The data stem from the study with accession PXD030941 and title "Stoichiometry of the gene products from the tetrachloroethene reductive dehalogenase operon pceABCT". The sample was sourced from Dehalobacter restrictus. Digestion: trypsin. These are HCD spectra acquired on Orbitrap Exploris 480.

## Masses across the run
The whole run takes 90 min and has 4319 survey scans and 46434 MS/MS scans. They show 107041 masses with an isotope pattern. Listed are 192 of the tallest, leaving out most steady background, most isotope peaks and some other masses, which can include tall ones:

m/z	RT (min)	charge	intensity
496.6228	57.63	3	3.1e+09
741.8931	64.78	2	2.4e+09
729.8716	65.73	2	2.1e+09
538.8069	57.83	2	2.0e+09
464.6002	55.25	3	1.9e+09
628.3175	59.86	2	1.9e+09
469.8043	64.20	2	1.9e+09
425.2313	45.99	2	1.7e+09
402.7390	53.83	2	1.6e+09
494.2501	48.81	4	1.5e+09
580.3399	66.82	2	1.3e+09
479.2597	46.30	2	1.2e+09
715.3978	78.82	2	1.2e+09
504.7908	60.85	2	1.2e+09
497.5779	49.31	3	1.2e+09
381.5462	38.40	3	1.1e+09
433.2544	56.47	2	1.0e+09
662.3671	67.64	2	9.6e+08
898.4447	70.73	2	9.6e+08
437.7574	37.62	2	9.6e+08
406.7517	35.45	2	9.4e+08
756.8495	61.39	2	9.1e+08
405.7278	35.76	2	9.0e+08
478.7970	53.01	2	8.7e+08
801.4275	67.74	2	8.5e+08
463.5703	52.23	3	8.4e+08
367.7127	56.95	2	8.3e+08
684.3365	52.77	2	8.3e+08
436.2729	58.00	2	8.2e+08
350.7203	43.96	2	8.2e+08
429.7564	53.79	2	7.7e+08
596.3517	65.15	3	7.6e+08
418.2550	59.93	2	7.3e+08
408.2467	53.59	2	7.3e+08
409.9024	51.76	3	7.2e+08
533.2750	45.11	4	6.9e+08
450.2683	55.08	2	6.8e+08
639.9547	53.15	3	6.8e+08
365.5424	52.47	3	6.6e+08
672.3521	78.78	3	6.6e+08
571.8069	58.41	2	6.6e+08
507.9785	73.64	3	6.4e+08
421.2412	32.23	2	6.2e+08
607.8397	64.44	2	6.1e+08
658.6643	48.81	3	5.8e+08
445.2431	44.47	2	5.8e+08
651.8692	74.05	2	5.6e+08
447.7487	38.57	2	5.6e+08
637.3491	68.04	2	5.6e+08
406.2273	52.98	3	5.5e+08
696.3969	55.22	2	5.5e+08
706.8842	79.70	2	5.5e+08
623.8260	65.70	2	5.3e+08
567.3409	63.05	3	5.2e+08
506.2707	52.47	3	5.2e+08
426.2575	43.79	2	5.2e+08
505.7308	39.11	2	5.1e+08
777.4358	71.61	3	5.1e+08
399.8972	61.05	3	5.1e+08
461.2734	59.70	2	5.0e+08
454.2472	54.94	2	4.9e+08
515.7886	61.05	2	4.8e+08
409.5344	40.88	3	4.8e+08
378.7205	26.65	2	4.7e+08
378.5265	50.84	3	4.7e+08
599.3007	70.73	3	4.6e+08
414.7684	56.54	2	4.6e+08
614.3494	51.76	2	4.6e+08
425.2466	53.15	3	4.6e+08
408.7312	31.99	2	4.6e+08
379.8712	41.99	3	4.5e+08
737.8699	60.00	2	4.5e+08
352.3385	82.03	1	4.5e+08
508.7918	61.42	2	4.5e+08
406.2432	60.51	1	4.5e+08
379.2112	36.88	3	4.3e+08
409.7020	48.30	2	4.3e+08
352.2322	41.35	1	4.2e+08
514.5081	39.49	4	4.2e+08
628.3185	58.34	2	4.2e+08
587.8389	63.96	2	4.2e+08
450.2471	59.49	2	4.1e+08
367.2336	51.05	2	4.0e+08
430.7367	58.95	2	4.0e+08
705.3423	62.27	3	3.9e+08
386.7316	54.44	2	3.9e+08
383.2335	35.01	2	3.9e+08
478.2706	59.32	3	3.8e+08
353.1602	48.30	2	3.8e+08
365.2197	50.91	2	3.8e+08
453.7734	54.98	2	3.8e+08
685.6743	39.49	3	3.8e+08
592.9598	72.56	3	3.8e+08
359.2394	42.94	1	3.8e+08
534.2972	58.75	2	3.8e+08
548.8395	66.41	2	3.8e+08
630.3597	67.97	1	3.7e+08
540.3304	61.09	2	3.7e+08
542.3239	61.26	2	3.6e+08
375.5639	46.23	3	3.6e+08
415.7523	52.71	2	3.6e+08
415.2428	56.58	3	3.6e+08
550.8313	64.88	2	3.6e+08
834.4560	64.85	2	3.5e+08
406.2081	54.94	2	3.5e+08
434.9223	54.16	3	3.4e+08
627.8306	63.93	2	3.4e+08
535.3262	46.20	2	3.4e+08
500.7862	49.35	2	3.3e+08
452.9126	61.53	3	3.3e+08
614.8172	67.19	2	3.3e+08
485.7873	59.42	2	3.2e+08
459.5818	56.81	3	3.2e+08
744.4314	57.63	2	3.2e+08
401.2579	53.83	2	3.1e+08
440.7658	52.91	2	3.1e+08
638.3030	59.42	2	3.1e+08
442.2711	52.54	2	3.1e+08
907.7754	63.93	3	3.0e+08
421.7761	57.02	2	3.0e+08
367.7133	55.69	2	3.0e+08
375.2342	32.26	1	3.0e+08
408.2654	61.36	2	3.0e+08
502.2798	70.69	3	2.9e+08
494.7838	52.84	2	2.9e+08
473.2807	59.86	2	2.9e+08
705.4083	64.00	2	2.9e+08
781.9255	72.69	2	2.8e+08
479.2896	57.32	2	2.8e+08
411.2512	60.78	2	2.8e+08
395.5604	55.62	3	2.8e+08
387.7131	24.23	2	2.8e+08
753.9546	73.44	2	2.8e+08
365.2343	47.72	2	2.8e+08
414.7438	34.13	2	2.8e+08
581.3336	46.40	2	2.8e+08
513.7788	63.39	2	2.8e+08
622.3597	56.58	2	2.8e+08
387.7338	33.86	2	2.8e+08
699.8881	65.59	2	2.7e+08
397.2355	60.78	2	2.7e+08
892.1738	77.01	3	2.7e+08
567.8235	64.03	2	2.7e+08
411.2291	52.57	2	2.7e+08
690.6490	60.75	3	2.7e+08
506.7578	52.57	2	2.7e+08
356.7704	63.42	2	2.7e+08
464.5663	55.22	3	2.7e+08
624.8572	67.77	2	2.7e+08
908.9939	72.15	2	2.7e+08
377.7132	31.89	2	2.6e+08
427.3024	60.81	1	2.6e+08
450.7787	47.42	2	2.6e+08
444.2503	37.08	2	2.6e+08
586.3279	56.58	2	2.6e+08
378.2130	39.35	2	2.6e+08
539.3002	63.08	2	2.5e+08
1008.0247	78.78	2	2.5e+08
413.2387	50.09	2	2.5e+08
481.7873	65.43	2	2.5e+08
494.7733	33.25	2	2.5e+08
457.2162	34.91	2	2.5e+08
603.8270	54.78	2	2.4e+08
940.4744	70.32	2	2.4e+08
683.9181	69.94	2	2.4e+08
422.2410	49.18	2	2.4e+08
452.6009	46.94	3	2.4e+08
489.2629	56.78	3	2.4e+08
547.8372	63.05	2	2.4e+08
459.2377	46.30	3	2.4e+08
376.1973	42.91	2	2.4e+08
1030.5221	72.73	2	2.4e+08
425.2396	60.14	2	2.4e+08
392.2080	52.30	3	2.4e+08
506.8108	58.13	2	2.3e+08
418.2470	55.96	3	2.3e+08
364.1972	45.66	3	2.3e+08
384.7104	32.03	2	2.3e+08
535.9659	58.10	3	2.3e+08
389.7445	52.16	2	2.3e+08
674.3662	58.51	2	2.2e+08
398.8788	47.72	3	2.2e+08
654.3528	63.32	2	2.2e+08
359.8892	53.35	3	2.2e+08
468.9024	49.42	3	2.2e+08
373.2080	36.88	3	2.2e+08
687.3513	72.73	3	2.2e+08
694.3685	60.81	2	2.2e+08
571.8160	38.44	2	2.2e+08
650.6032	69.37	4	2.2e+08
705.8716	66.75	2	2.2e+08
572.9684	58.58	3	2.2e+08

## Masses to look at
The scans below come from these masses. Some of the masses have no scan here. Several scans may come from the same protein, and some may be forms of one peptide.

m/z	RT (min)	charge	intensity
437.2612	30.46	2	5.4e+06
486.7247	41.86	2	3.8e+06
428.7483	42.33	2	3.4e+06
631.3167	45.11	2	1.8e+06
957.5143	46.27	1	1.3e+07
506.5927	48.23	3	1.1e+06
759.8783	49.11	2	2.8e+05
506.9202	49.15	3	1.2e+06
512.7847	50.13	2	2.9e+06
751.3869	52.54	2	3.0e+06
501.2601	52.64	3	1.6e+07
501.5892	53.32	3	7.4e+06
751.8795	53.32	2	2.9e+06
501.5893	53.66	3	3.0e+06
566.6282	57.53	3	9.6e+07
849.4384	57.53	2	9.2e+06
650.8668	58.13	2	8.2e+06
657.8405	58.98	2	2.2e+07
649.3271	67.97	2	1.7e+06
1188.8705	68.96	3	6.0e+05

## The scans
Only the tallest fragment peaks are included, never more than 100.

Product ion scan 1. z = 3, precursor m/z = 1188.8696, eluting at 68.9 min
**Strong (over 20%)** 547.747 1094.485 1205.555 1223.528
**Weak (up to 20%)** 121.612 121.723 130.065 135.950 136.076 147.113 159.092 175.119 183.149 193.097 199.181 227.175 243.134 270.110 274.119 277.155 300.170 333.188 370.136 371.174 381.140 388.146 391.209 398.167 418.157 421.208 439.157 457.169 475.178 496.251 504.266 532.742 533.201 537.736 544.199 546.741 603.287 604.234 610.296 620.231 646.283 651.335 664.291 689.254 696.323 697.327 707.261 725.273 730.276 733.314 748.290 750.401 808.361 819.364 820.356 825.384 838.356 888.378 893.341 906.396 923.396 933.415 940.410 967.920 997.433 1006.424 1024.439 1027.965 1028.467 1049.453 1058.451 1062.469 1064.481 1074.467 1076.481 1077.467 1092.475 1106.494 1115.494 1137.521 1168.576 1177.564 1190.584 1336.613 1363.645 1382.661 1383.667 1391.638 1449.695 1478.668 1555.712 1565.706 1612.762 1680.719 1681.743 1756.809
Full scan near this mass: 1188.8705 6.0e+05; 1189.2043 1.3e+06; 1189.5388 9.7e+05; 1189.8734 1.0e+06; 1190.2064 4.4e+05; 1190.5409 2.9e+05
Ion assignments: y1 = 175.119 | y3 = 333.188 | y4 = 496.251 | y5 = 610.296 | y6 = 697.327 | y7 = 825.384 | y8 = 940.410 | y9 = 997.433 | y10 = 1094.485 | y10(2+) = 547.747 | y11 = 1223.528 | y12 = 1336.613 | y13 = 1449.695 | y14 = 1612.762 | y16 = 1756.809 | b3 = 391.209 | b5 = 603.287 | b7 = 819.364 | b8 = 906.396 | b9 = 1092.475 | b9(2+) = 546.741 | b10 = 1205.555 | b11 = 1391.638 | b11(2+) = 696.323 | b12 = 1478.668 | b13 = 1565.706 | b14 = 1680.719 | b17(2+) = 933.415 | b19(2+) = 1058.451 | y7-NH3 = 808.361 | y10-H2O = 1076.481 | y10-NH3 = 1077.467 | b8-H2O = 888.378 | b9-H2O = 1074.467 | b9-H2O(2+) = 537.736 | b18-H2O(2+) = 967.920 | b19-H2O(2+) = 1049.453 | b20-NH3(2+) = 1106.494 | a9 = 1064.481 | a10 = 1177.564 | a11 = 1363.645 | internal-LI-CO = 199.181 | internal-LI = 227.175 | internal-IE = 243.134 | internal-PGD = 270.110 | internal-SW = 274.119 | internal-YL = 277.155 | internal-WI = 300.170 | internal-GDQS = 388.146 | internal-PGDQ = 398.167 | internal-GSYL = 421.208 | imm(Y) = 136.076 | imm(W) = 159.092
Best candidate: SFRPDSESWIWSSN(+0.98)GAGSYLIEPGDQSNYGTR (prob. 0.90)
Protein: Chaperone protein HtpG (htpG, A0A857DKR0)

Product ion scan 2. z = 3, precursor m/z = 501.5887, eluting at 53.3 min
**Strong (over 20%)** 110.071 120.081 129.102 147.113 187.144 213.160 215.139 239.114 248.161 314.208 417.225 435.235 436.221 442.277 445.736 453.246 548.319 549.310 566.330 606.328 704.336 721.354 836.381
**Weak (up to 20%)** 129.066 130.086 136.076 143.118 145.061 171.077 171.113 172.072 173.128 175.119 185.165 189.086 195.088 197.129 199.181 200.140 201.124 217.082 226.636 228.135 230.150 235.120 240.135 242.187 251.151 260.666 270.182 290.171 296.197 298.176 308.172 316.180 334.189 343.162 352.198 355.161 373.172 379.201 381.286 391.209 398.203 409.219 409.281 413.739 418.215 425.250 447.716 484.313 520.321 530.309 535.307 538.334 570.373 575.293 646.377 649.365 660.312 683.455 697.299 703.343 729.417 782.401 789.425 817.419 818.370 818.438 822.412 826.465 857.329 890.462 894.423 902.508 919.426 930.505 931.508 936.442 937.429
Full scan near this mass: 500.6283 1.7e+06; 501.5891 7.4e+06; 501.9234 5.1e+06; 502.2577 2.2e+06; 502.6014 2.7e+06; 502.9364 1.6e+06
Ion assignments: y1 = 147.113 | y2 = 248.161 | y3 = 379.201 | y4 = 436.221 | y5 = 549.310 | y6 = 606.328 | y7 = 721.354 | y8 = 836.381 | y9 = 937.429 | b2 = 239.114 | b3 = 352.198 | b4 = 453.246 | b5 = 566.330 | b6(2+) = 334.189 | b7 = 782.401 | y1-H2O = 129.102 | y1-NH3 = 130.086 | y2-H2O = 230.150 | y4-H2O = 418.215 | y7-H2O = 703.343 | y8-H2O = 818.370 | y9-H2O = 919.426 | b4-H2O = 435.235 | b5-H2O = 548.319 | b6-H2O = 649.365 | b9-H2O = 936.442 | a4 = 425.250 | a5 = 538.334 | internal-GI-CO = 143.118 | internal-GI = 171.113 | internal-TL-CO = 187.144 | internal-TD-CO = 189.086 | internal-TL-H2O = 197.129 | internal-TL = 215.139 | internal-TD = 217.082 | internal-GIG = 228.135 | internal-N(+0.98)GIG = 343.162 | imm(H) = 110.071
Best candidate: HTLTITDN(+0.98)GIGMTK (prob. 0.99)
Protein: Chaperone protein HtpG (htpG, A0A857DKR0)

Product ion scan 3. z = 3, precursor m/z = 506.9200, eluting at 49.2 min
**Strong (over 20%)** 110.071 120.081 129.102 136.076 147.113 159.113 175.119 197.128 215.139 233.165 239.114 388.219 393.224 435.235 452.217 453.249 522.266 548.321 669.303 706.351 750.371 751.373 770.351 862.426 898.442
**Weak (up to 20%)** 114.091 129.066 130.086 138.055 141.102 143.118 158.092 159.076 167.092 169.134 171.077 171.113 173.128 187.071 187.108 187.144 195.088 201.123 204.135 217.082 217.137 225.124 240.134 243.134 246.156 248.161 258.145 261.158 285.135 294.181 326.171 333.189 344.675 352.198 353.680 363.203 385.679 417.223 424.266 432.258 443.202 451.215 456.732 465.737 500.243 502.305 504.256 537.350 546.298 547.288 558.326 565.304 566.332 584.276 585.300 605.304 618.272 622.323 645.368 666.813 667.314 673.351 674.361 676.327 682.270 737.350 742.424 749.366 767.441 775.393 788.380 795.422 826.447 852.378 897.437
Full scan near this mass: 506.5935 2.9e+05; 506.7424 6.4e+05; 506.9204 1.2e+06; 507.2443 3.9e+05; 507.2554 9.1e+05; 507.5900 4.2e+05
Relative to scan 2, this peptide measures about 15.99 Da heavier. Shared peaks include that scan's b2, b3, b4, b5, y1 and y2. Moved by the same mass: scan 2's y4 to 452.217, y5 to 565.304, y6 to 622.323, y7 to 737.350, y8 to 852.378.
Ion assignments: y1 = 147.113 | y2 = 248.161 | y4 = 452.217 | y5 = 565.304 | y6 = 622.323 | y7 = 737.350 | y8 = 852.378 | b2 = 239.114 | b3 = 352.198 | b4 = 453.249 | b5 = 566.332 | b8 = 897.437 | y1-H2O = 129.102 | y1-NH3 = 130.086 | y4-CH4SO = 388.219 | y5-H2O = 547.288 | y6-CH4SO = 558.326 | y7-CH4SO = 673.351 | y8-CH4SO = 788.380 | b4-H2O = 435.235 | b5-H2O = 548.321 | imm(H) = 110.071
Best candidate: HTLTITDN(+0.98)GIGM(+15.99)TK (prob. 0.99)
Protein: Chaperone protein HtpG (htpG, A0A857DKR0)

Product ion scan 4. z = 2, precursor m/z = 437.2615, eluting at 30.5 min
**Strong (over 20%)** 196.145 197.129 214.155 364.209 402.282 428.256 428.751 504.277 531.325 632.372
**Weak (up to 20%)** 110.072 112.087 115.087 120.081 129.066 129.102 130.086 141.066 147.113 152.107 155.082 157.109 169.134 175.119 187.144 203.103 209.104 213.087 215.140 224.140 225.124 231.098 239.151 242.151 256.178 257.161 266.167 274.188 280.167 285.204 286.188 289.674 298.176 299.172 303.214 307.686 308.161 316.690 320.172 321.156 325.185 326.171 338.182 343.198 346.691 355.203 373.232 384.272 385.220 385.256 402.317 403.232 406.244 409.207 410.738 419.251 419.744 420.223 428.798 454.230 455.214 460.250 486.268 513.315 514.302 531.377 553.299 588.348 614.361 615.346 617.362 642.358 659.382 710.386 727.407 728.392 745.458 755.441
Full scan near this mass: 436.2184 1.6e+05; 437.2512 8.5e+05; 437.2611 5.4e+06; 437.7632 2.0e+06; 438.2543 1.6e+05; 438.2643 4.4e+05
Ion assignments: y1 = 147.113 | y2 = 303.214 | y3 = 402.282 | y4 = 531.325 | y4(2+) = 266.167 | y5 = 632.372 | y5(2+) = 316.690 | y6 = 745.458 | y6(2+) = 373.232 | b2 = 242.151 | b3 = 343.198 | b6 = 727.407 | b6(2+) = 364.209 | y1-H2O = 129.102 | y1-NH3 = 130.086 | y2-H2O = 285.204 | y2-NH3 = 286.188 | y3-H2O = 384.272 | y3-NH3 = 385.256 | y4-H2O = 513.315 | y4-NH3 = 514.302 | y4-H2O(2+) = 257.161 | y5-H2O = 614.361 | y5-NH3 = 615.346 | y5-H2O(2+) = 307.686 | b2-H2O = 224.140 | b2-NH3 = 225.124 | b3-H2O = 325.185 | b3-NH3 = 326.171 | b4-H2O = 454.230 | b4-NH3 = 455.214 | b5-H2O = 553.299 | b6-NH3 = 710.386 | b6-H2O(2+) = 355.203 | a2 = 214.155 | precursor-H2O(2+) = 428.256 | precursor-NH3(2+) = 428.751 | internal-LT-CO = 187.144 | internal-LT-H2O = 197.129 | internal-TE-CO = 203.103 | internal-TE-H2O = 213.087 | internal-LT = 215.140 | internal-TE = 231.098 | internal-VR = 256.178 | internal-EVR = 385.220 | internal-TEVR = 486.268 | imm(R-NH3) = 112.087
Best candidate: QLTEVRK (prob. 0.99)
Protein: Chaperone protein HtpG (htpG, A0A857DKR0)

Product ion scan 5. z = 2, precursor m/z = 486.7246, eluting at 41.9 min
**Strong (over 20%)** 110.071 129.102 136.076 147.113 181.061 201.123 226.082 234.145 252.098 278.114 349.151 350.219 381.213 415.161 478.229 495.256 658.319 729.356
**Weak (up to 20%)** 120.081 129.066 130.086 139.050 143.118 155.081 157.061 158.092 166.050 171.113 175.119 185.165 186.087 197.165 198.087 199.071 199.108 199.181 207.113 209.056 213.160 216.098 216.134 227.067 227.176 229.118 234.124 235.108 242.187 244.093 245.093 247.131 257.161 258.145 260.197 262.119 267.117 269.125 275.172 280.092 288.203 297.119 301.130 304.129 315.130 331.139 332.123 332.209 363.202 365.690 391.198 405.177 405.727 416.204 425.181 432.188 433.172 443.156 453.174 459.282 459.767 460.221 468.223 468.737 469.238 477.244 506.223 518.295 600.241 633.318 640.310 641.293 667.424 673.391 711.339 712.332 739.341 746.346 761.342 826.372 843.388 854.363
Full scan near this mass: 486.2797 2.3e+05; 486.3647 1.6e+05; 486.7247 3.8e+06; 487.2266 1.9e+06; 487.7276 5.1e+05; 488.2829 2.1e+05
Ion assignments: y1 = 147.113 | y2 = 234.145 | y3 = 381.213 | y4 = 495.256 | y5 = 658.319 | y6 = 729.356 | b2 = 244.093 | b3 = 315.130 | y1-H2O = 129.102 | y1-NH3 = 130.086 | y2-H2O = 216.134 | y3-H2O = 363.202 | y4-H2O = 477.244 | y4-NH3 = 478.229 | y5-H2O = 640.310 | y5-NH3 = 641.293 | y6-H2O = 711.339 | y6-NH3 = 712.332 | y7-NH3 = 826.372 | b2-H2O = 226.082 | b2-NH3 = 227.067 | b3-H2O = 297.119 | a2 = 216.098 | internal-NA-CO = 158.092 | internal-NA = 186.087 | internal-AY-CO = 207.113 | internal-NF-CO = 234.124 | internal-AY = 235.108 | internal-NF = 262.119 | internal-YN = 278.114 | internal-NAY = 349.151 | internal-YNF = 425.181 | imm(F) = 120.081 | imm(Y) = 136.076
Best candidate: ENAYNFSK (prob. 0.99)
Protein: Chaperone protein HtpG (htpG, A0A857DKR0)

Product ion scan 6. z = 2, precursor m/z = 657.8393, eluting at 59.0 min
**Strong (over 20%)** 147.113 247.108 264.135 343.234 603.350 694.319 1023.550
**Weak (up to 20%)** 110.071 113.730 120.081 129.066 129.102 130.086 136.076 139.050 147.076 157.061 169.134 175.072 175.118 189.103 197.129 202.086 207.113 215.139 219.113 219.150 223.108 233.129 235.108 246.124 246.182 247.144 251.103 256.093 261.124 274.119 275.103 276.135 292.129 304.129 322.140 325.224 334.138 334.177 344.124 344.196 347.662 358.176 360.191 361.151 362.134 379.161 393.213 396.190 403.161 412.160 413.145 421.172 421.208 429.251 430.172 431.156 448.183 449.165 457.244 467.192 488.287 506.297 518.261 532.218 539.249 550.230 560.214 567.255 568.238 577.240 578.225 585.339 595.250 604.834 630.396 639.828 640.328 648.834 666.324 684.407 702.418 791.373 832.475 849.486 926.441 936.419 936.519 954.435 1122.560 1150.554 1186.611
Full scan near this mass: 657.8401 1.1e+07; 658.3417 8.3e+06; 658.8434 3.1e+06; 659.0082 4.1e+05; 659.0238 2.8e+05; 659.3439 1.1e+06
Ion assignments: y1 = 147.113 | y2 = 246.182 | y3 = 343.234 | y4 = 506.297 | y5 = 603.350 | y6 = 702.418 | y7 = 849.486 | y8 = 936.519 | y9 = 1023.550 | y10 = 1186.611 | b2 = 292.129 | b3 = 379.161 | y1-H2O = 129.102 | y1-NH3 = 130.086 | y3-H2O = 325.224 | y4-H2O = 488.287 | b2-H2O = 274.119 | b2-NH3 = 275.103 | b3-H2O = 361.151 | b3-NH3 = 362.134 | b4-H2O = 448.183 | b4-NH3 = 449.165 | b5-H2O = 595.250 | b6-H2O = 694.319 | b7-H2O = 791.373 | b8-H2O = 954.435 | b10-H2O = 1150.554 | a2 = 264.135 | precursor-H2O(2+) = 648.834 | internal-SS-CO = 147.076 | internal-SS-H2O = 157.061 | internal-VP-CO = 169.134 | internal-SS = 175.072 | internal-VP = 197.129 | internal-SF-CO = 207.113 | internal-FV-CO = 219.150 | internal-YS-CO = 223.108 | internal-PY-CO = 233.129 | internal-SF = 235.108 | internal-FV = 247.144 | internal-YS = 251.103 | internal-PY = 261.124 | internal-SSF-H2O = 304.129 | internal-SSF = 322.140 | internal-SFV = 334.177 | internal-FVP = 344.196 | internal-PYP = 358.176 | internal-VPY = 360.191 | internal-SSFV = 421.208 | internal-VPYP = 457.244 | imm(F) = 120.081 | imm(Y) = 136.076
Best candidate: QYSSFVPYPVK (prob. 0.99)
Protein: Chaperone protein HtpG (htpG, A0A857DKR0)

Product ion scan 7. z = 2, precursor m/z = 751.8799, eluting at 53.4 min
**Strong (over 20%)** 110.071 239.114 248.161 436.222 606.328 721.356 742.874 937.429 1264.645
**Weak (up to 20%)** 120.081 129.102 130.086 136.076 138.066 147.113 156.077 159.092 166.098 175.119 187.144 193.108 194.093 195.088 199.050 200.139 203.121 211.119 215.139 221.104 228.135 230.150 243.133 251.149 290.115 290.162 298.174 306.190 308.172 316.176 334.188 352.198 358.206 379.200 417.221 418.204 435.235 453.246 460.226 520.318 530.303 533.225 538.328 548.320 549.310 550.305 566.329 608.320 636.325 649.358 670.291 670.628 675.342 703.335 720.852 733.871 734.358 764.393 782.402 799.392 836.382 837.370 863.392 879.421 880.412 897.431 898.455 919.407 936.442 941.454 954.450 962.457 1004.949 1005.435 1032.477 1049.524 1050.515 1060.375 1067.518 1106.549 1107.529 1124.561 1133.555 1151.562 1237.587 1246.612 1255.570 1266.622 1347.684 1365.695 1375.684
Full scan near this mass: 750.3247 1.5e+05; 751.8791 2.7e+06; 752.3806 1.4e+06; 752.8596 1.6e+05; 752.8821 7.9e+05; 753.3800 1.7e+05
Same neutral mass as scan 2, in a different charge state and at about the same time. The peaks in common include scan 2's y2, y3, y4, y5, y6, y7, y8 and y9.
Ion assignments: y1 = 147.113 | y2 = 248.161 | y3 = 379.200 | y4 = 436.222 | y5 = 549.310 | y6 = 606.328 | y7 = 721.356 | y8 = 836.382 | y9 = 937.429 | y10 = 1050.515 | y11 = 1151.562 | y12 = 1264.645 | y13 = 1365.695 | b2 = 239.114 | b3 = 352.198 | b4 = 453.246 | b5 = 566.329 | b7 = 782.402 | b8 = 897.431 | b9 = 954.450 | b11 = 1124.561 | y1-H2O = 129.102 | y1-NH3 = 130.086 | y2-H2O = 230.150 | y11-H2O = 1133.555 | y13-H2O = 1347.684 | b2-H2O = 221.104 | b3-H2O = 334.188 | b4-H2O = 435.235 | b5-H2O = 548.320 | b7-H2O = 764.393 | b8-H2O = 879.421 | b8-NH3 = 880.412 | b9-H2O = 936.442 | b10-H2O = 1049.524 | b11-H2O = 1106.549 | b11-NH3 = 1107.529 | b12-H2O = 1237.587 | a2 = 211.119 | precursor-H2O(2+) = 742.874 | internal-TL-CO = 187.144 | internal-TL = 215.139 | internal-GIG = 228.135 | internal-GMT = 290.115 | imm(H) = 110.071
Best candidate: HTLTITDN(+0.98)GIGMTK (prob. 0.99)
Protein: Chaperone protein HtpG (htpG, A0A857DKR0)

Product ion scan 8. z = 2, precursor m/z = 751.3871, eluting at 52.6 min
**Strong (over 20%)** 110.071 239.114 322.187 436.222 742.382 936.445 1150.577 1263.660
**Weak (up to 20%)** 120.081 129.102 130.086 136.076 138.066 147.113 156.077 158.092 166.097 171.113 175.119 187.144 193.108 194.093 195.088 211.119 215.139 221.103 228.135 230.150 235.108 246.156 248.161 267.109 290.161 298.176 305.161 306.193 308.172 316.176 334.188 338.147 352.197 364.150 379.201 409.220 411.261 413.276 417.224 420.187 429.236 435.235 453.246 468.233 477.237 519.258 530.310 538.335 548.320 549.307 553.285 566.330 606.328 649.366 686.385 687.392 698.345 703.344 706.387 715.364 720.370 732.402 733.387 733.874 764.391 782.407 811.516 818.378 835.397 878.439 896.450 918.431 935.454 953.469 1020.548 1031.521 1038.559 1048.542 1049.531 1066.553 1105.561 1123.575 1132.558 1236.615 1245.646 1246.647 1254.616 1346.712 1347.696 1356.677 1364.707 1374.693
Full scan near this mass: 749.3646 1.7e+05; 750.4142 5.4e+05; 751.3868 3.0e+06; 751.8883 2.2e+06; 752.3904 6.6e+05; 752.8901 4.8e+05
Against scan 2, the neutral mass is about 0.98 Da lighter. Recurring here: that scan's b5, b7, y1, y2, y3, y4, y5 and y6. Shifted by that mass: that scan's y7 to 720.370, y8 to 835.397, y9 to 936.445.
Ion assignments: y1 = 147.113 | y2 = 248.161 | y3 = 379.201 | y4 = 436.222 | y5 = 549.307 | y6 = 606.328 | y7 = 720.370 | y8 = 835.397 | y9 = 936.445 | y10 = 1049.531 | y11 = 1150.577 | y12 = 1263.660 | y13 = 1364.707 | b2 = 239.114 | b3 = 352.197 | b4 = 453.246 | b5 = 566.330 | b7 = 782.407 | b8 = 896.450 | b9 = 953.469 | b9(2+) = 477.237 | b10 = 1066.553 | b11 = 1123.575 | b12 = 1254.616 | y1-H2O = 129.102 | y1-NH3 = 130.086 | y2-H2O = 230.150 | y7-NH3 = 703.344 | y8-NH3 = 818.378 | y9-H2O = 918.431 | y10-H2O = 1031.521 | y11-H2O = 1132.558 | y12-H2O = 1245.646 | b2-H2O = 221.103 | b3-H2O = 334.188 | b4-H2O = 435.235 | b5-H2O = 548.320 | b6-H2O = 649.366 | b7-H2O = 764.391 | b8-H2O = 878.439 | b9-H2O = 935.454 | b9-H2O(2+) = 468.233 | b10-H2O = 1048.542 | b11-H2O = 1105.561 | b11-H2O(2+) = 553.285 | b12-H2O = 1236.615 | a2 = 211.119 | a5 = 538.335 | a10 = 1038.559 | precursor-H2O(2+) = 742.382 | internal-GI = 171.113 | internal-TL-CO = 187.144 | internal-TL = 215.139 | internal-GIG = 228.135 | imm(H) = 110.071 | y12-H2O isotope = 1246.647
Best candidate: HTLTITDNGIGMTK (prob. 0.99)
Protein: Chaperone protein HtpG (htpG, A0A857DKR0)

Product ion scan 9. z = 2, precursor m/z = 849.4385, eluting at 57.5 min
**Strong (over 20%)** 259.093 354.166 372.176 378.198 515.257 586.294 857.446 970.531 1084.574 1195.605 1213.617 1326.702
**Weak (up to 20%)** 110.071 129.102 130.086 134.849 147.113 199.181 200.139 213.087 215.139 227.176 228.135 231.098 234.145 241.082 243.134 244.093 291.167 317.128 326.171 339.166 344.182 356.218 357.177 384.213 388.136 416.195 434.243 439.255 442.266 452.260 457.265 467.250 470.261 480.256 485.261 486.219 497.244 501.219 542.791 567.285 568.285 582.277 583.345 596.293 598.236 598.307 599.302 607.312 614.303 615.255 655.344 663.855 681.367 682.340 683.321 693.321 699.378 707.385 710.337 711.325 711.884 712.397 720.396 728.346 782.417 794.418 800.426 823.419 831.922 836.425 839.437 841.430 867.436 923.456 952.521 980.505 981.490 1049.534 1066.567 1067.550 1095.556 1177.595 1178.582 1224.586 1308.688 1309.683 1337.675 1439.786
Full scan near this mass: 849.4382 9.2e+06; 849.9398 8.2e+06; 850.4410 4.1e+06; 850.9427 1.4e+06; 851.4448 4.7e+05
Ion assignments: y1 = 147.113 | y2 = 234.145 | y3 = 291.167 | y4 = 378.198 | y5 = 515.257 | y6 = 586.294 | y7 = 699.378 | y8 = 800.426 | y9 = 857.446 | y10 = 970.531 | y11 = 1084.574 | y11(2+) = 542.791 | y12 = 1213.617 | y12(2+) = 607.312 | y13 = 1326.702 | y13(2+) = 663.855 | y14 = 1439.786 | y14(2+) = 720.396 | b2 = 259.093 | b3 = 372.176 | b4 = 485.261 | b5 = 614.303 | b6 = 728.346 | b7 = 841.430 | y1-H2O = 129.102 | y1-NH3 = 130.086 | y5-H2O = 497.244 | y6-H2O = 568.285 | y7-H2O = 681.367 | y8-H2O = 782.417 | y9-H2O = 839.437 | y10-H2O = 952.521 | y11-H2O = 1066.567 | y11-NH3 = 1067.550 | y12-H2O = 1195.605 | y12-H2O(2+) = 598.307 | y13-H2O = 1308.688 | y13-NH3 = 1309.683 | y13-NH3(2+) = 655.344 | y14-NH3(2+) = 711.884 | b2-H2O = 241.082 | b3-H2O = 354.166 | b4-H2O = 467.250 | b5-H2O = 596.293 | b6-H2O = 710.337 | b6-NH3 = 711.325 | b7-H2O = 823.419 | b9-H2O = 981.490 | b10-NH3 = 1095.556 | a2 = 231.098 | a3 = 344.182 | a4 = 457.265 | internal-LI-CO = 199.181 | internal-NL-CO = 200.139 | internal-TI = 215.139 | internal-LI = 227.176 | internal-NL = 228.135 | internal-EL = 243.134 | internal-EN = 244.093 | internal-IEN-H2O = 339.166 | internal-ELI = 356.218 | internal-IEN = 357.177 | internal-LIEN = 470.261 | imm(H) = 110.071
Best candidate: EELIENLGTIAHSGSK (prob. 0.99)
Protein: Chaperone protein HtpG (htpG, A0A857DKR0)

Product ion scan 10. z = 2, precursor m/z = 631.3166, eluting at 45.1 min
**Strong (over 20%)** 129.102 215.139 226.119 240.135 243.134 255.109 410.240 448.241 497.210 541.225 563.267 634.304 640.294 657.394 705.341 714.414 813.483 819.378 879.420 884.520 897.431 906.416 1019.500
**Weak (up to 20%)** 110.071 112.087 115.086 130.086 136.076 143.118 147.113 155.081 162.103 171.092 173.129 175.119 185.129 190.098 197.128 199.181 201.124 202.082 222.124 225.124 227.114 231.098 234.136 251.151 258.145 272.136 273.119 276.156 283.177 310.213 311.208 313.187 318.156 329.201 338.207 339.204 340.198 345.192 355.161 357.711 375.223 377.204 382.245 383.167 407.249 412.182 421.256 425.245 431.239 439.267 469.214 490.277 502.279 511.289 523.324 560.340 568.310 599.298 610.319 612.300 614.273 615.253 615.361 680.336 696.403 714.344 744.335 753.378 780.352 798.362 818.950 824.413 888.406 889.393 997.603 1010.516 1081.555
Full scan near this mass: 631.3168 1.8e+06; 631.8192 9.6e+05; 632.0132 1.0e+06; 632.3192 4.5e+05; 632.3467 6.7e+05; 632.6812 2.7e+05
Ion assignments: y1 = 147.113 | y2 = 276.156 | y3 = 377.204 | y4 = 448.241 | y5 = 563.267 | y6 = 634.304 | y7 = 705.341 | y8 = 819.378 | y9 = 906.416 | y10 = 1019.500 | b2 = 243.134 | y1-H2O = 129.102 | y1-NH3 = 130.086 | y2-H2O = 258.145 | y9-H2O = 888.406 | y9-NH3 = 889.393 | b2-H2O = 225.124 | b3-H2O = 338.207 | b6-H2O = 610.319 | a2 = 215.139 | internal-SNA-H2O = 255.109 | internal-SNA = 273.119
Best candidate: ELISNAADATEK (prob. 0.99)
Protein: Chaperone protein HtpG (htpG, A0A857DKR0)
Likely interfering peptide: EKPQEGEVIAVGPGKVEK, charge 3, m/z 632.01; its peaks: y3 = 375.223 | y5 = 560.340 | b5 = 612.300 | y6 = 657.394 | y7 = 714.414 | b7 = 798.362 | y8 = 813.483 | y9 = 884.520 | b8 = 897.431 | y10 = 997.603 | b9 = 1010.516 | b10 = 1081.555

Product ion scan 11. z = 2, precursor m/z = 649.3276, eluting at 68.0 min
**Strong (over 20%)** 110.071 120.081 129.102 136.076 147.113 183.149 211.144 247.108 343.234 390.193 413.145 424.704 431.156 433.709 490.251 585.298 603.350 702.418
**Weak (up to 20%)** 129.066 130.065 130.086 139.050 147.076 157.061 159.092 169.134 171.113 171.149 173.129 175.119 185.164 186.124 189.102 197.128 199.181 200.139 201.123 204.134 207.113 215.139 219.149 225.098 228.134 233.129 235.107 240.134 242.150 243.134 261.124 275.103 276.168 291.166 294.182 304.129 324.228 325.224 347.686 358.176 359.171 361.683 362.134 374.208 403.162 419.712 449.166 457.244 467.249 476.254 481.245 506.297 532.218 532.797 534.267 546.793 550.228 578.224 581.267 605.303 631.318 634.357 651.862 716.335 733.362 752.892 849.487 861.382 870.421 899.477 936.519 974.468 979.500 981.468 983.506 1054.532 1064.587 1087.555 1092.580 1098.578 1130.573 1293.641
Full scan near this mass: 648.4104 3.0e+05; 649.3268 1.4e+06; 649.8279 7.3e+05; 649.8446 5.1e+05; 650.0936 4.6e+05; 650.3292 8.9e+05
Relative to scan 6, this peptide measures about 17.02 Da lighter. Shared peaks include scan 6's y1, y3, y4, y5, y6, y7 and y8. Shifted by that mass: scan 6's b2 to 275.103, b3 to 362.134.
Ion assignments: y1 = 147.113 | y3 = 343.234 | y4 = 506.297 | y5 = 603.350 | y6 = 702.418 | y7 = 849.487 | y8 = 936.519 | b2 = 275.103 | b3 = 362.134 | b4 = 449.166 | y1-H2O = 129.102 | y1-NH3 = 130.086 | y3-H2O = 325.224 | y10-NH3(2+) = 585.298 | b4-H2O = 431.156 | b5-H2O = 578.224 | a2 = 247.108 | internal-PYP = 358.176 | internal-VPYP = 457.244 | imm(F) = 120.081 | imm(Y) = 136.076
Best candidate: (-17.03)-QYSSFVPYPVK (prob. 0.99)
Protein: Chaperone protein HtpG (htpG, A0A857DKR0)

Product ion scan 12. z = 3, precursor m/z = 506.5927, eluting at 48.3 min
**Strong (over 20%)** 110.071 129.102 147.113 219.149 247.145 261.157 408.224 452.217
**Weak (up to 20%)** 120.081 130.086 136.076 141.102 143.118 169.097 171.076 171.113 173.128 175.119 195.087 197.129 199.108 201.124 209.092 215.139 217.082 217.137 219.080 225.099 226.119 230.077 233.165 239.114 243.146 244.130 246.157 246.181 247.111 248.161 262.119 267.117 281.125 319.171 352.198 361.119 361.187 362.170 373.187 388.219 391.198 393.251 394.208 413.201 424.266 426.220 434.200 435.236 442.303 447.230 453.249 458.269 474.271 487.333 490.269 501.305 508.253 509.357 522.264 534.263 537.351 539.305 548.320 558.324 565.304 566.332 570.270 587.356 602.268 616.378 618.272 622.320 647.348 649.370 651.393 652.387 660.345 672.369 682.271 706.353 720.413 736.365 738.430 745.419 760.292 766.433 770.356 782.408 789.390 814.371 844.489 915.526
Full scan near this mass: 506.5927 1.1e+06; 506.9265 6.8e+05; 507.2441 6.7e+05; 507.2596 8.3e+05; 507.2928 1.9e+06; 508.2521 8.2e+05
Relative to scan 3, the neutral mass is about 0.98 Da lighter. Recurring here: scan 3's b3, b4, b5, y1, y2, y4, y5 and y6. Moved by the same mass: that scan's y7 to 736.365.
Ion assignments: y1 = 147.113 | y2 = 248.161 | y4 = 452.217 | y5 = 565.304 | y6 = 622.320 | y7 = 736.365 | b2 = 239.114 | b3 = 352.198 | b4 = 453.249 | b5 = 566.332 | b7 = 782.408 | y1-H2O = 129.102 | y1-NH3 = 130.086 | y4-CH4SO = 388.219 | y5-CH4SO = 501.305 | y6-CH4SO = 558.324 | y7-CH4SO = 672.369 | b4-H2O = 435.236 | b5-H2O = 548.320 | b6-H2O = 649.370 | imm(H) = 110.071
Best candidate: HTLTITDNGIGM(+15.99)TK (prob. 0.99)
Protein: Chaperone protein HtpG (htpG, A0A857DKR0)

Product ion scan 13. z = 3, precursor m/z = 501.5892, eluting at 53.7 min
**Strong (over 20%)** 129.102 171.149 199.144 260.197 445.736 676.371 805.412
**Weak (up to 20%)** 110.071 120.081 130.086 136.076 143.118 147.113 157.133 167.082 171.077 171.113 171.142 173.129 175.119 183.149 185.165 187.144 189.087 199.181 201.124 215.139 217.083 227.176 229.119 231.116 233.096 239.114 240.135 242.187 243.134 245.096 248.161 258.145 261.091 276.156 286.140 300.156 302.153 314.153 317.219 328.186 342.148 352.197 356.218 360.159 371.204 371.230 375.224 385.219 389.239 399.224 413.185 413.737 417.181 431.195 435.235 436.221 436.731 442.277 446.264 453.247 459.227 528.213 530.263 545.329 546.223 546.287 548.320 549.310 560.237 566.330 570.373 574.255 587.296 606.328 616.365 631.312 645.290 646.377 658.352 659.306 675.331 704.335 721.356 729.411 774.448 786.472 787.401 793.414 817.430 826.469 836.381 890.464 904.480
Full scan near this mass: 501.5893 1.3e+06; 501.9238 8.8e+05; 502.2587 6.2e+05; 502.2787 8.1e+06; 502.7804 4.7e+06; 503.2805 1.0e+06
Same neutral mass as scan 7, in a different charge state and at about the same time. Recurring here: scan 7's b5, y1, y2, y4, y5, y6, y7 and y8.
Ion assignments: y1 = 147.113 | y2 = 248.161 | y4 = 436.221 | y5 = 549.310 | y6 = 606.328 | y7 = 721.356 | y8 = 836.381 | b2 = 239.114 | b3 = 352.197 | b4 = 453.247 | b5 = 566.330 | y1-H2O = 129.102 | y1-NH3 = 130.086 | y7-NH3 = 704.335 | b4-H2O = 435.235 | b5-H2O = 548.320 | imm(H) = 110.071
Best candidate: HTLTITDN(+0.98)GIGMTK (prob. 0.90)
Protein: Chaperone protein HtpG (htpG, A0A857DKR0)

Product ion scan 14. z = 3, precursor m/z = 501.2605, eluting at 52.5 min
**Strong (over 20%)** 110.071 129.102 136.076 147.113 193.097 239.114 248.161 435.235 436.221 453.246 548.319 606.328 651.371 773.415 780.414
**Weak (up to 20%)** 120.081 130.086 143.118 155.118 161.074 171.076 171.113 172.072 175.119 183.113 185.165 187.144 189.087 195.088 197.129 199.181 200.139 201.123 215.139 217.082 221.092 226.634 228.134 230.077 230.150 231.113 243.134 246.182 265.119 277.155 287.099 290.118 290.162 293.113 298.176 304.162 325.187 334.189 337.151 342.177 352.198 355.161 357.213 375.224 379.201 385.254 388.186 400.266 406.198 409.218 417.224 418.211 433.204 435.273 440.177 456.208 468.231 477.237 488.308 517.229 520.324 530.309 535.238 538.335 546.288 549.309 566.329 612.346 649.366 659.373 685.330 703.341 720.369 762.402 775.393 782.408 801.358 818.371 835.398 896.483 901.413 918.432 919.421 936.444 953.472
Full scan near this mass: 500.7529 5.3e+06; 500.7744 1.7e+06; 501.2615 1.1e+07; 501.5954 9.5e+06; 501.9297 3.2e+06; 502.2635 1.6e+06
Same neutral mass as scan 8, at another charge and at about the same time. The peaks in common include that scan's y2, y3, y4, y5, y6, y7, y8 and y9.
Ion assignments: y1 = 147.113 | y2 = 248.161 | y3 = 379.201 | y4 = 436.221 | y5 = 549.309 | y6 = 606.328 | y7 = 720.369 | y8 = 835.398 | y9 = 936.444 | b2 = 239.114 | b3 = 352.198 | b4 = 453.246 | b5 = 566.329 | b6(2+) = 334.189 | b7 = 782.408 | b9 = 953.472 | b9(2+) = 477.237 | y1-H2O = 129.102 | y1-NH3 = 130.086 | y2-H2O = 230.150 | y4-H2O = 418.211 | y7-NH3 = 703.341 | y8-NH3 = 818.371 | y9-H2O = 918.432 | y9-NH3 = 919.421 | b4-H2O = 435.235 | b5-H2O = 548.319 | b6-H2O = 649.366 | b6-H2O(2+) = 325.187 | b9-H2O(2+) = 468.231 | a5 = 538.335 | internal-GI-CO = 143.118 | internal-GI = 171.113 | internal-NG = 172.072 | internal-TL-CO = 187.144 | internal-TD-CO = 189.087 | internal-TL-H2O = 197.129 | internal-TL = 215.139 | internal-TD = 217.082 | internal-GIG = 228.134 | internal-DN = 230.077 | internal-DNG = 287.099 | internal-GMT = 290.118 | internal-NGIG = 342.177 | imm(H) = 110.071
Best candidate: HTLTITDNGIGMTK (prob. 0.99)
Protein: Chaperone protein HtpG (htpG, A0A857DKR0)

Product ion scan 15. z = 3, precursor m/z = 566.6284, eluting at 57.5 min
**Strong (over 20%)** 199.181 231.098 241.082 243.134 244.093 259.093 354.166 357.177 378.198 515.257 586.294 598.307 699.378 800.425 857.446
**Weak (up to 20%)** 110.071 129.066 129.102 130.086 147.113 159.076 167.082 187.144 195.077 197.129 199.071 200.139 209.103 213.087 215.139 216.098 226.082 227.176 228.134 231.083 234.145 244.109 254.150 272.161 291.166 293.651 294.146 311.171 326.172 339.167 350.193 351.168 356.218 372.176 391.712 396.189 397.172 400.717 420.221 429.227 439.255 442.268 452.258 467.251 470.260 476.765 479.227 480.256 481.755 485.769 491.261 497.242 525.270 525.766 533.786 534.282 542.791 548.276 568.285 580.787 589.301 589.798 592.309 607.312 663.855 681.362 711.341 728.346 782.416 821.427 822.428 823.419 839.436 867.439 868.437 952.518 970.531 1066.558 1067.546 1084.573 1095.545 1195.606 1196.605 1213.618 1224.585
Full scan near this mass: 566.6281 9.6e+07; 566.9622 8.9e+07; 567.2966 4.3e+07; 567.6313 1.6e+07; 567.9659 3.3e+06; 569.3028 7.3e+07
Same neutral mass as scan 9, in a different charge state and at about the same time. The peaks in common include scan 9's y8, y9, y10, y11, y11(2+), y12, y12(2+) and y13(2+).
Ion assignments: y1 = 147.113 | y2 = 234.145 | y3 = 291.166 | y4 = 378.198 | y5 = 515.257 | y6 = 586.294 | y6(2+) = 293.651 | y7 = 699.378 | y7(2+) = 350.193 | y8 = 800.425 | y8(2+) = 400.717 | y9 = 857.446 | y9(2+) = 429.227 | y10 = 970.531 | y10(2+) = 485.769 | y11 = 1084.573 | y11(2+) = 542.791 | y12 = 1213.618 | y12(2+) = 607.312 | y13(2+) = 663.855 | b2 = 259.093 | b3 = 372.176 | b6 = 728.346 | y1-H2O = 129.102 | y1-NH3 = 130.086 | y5-H2O = 497.242 | y6-H2O = 568.285 | y7-H2O = 681.362 | y8-H2O = 782.416 | y8-H2O(2+) = 391.712 | y9-H2O = 839.436 | y9-H2O(2+) = 420.221 | y10-H2O = 952.518 | y10-H2O(2+) = 476.765 | y11-H2O = 1066.558 | y11-NH3 = 1067.546 | y11-H2O(2+) = 533.786 | y11-NH3(2+) = 534.282 | y12-H2O = 1195.606 | y12-H2O(2+) = 598.307 | b2-H2O = 241.082 | b3-H2O = 354.166 | b4-H2O = 467.251 | b7-H2O = 823.419 | a2 = 231.098 | internal-GT = 159.076 | internal-TI-CO = 187.144 | internal-TI-H2O = 197.129 | internal-LI-CO = 199.181 | internal-NL-CO = 200.139 | internal-AH = 209.103 | internal-TI = 215.139 | internal-EN-CO = 216.098 | internal-EN-H2O = 226.082 | internal-LI = 227.176 | internal-NL = 228.134 | internal-EL = 243.134 | internal-EN = 244.093 | internal-LGT-H2O = 254.150 | internal-LGT = 272.161 | internal-IEN-H2O = 339.167 | internal-ELI = 356.218 | internal-IEN = 357.177 | internal-LIEN = 470.260 | imm(H) = 110.071 | y12-H2O isotope = 1196.605
Best candidate: EELIENLGTIAHSGSK (prob. 0.99)
Protein: Chaperone protein HtpG (htpG, A0A857DKR0)

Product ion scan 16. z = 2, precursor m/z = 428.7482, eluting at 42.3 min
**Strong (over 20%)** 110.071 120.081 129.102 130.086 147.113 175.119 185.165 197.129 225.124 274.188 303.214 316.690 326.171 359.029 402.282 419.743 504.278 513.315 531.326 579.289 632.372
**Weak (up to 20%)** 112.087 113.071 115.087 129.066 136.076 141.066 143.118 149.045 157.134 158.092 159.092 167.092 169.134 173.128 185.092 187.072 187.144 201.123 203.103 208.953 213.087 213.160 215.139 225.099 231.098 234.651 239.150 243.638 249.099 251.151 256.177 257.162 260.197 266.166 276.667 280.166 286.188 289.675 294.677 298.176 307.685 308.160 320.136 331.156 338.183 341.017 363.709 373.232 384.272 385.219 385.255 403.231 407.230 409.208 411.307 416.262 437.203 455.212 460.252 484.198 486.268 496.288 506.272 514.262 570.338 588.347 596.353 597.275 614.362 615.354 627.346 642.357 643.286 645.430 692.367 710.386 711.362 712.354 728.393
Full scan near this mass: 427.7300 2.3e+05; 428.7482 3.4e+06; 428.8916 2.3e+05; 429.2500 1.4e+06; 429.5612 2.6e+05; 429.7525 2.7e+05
Compared with scan 4, the neutral mass is about 17.03 Da lighter. Shared peaks include that scan's y1, y2, y3, y4, y4(2+), y5, y5(2+) and y6(2+). Shifted by that mass: that scan's b2 to 225.124, b3 to 326.171, b6 to 710.386.
Ion assignments: y1 = 147.113 | y2 = 303.214 | y3 = 402.282 | y4 = 531.326 | y4(2+) = 266.166 | y5 = 632.372 | y5(2+) = 316.690 | y6(2+) = 373.232 | b2 = 225.124 | b3 = 326.171 | b4 = 455.212 | b6 = 710.386 | y1-H2O = 129.102 | y1-NH3 = 130.086 | y2-NH3 = 286.188 | y3-H2O = 384.272 | y3-NH3 = 385.255 | y4-H2O = 513.315 | y4-H2O(2+) = 257.162 | y5-H2O = 614.362 | y5-H2O(2+) = 307.685 | b3-H2O = 308.160 | b4-H2O = 437.203 | b6-H2O = 692.367 | a2 = 197.129 | a3 = 298.176 | precursor-H2O(2+) = 419.743 | internal-LT-CO = 187.144 | internal-TE-CO = 203.103 | internal-TE-H2O = 213.087 | internal-LT = 215.139 | internal-TE = 231.098 | internal-TEVR = 486.268 | imm(R-NH3) = 112.087
Best candidate: (-17.03)-QLTEVRK (prob. 0.99)
Protein: Chaperone protein HtpG (htpG, A0A857DKR0)
Likely interfering peptide: VREELEDGIAR, charge 3, m/z 429.56; its peaks: y1 = 175.119 | b2 = 256.177 | b3 = 385.219 | y4 = 416.262 | b4 = 514.262 | b5 = 627.346

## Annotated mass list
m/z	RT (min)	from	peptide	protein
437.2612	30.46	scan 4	QLTEVRK	htpG
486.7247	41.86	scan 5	ENAYNFSK	htpG
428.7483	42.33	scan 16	(-17.03)-QLTEVRK	htpG
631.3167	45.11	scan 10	ELISNAADATEK	htpG
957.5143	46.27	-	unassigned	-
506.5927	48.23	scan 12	HTLTITDNGIGM(+15.99)TK	htpG
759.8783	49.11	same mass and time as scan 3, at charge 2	HTLTITDN(+0.98)GIGM(+15.99)TK	htpG
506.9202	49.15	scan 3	HTLTITDN(+0.98)GIGM(+15.99)TK	htpG
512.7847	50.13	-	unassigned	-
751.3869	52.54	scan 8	HTLTITDNGIGMTK	htpG
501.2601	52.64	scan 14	HTLTITDNGIGMTK	htpG
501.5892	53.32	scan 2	HTLTITDN(+0.98)GIGMTK	htpG
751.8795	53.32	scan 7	HTLTITDN(+0.98)GIGMTK	htpG
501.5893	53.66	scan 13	HTLTITDN(+0.98)GIGMTK	htpG
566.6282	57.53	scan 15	EELIENLGTIAHSGSK	htpG
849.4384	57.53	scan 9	EELIENLGTIAHSGSK	htpG
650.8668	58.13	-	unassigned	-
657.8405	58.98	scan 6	QYSSFVPYPVK	htpG
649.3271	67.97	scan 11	(-17.03)-QYSSFVPYPVK	htpG
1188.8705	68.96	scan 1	SFRPDSESWIWSSN(+0.98)GAGSYLIEPGDQSNYGTR	htpG

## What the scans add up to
- Scans 1, 2, 3, 4, 5, 6, 7, 8, 9, 10, 11, 12, 13, 14, 15 and 16: 7 peptides of Chaperone protein HtpG (htpG, A0A857DKR0). These scans cover residues 36-47, 76-105, 110-116, 151-182, 189-196 and 206-216 of its 625 residues.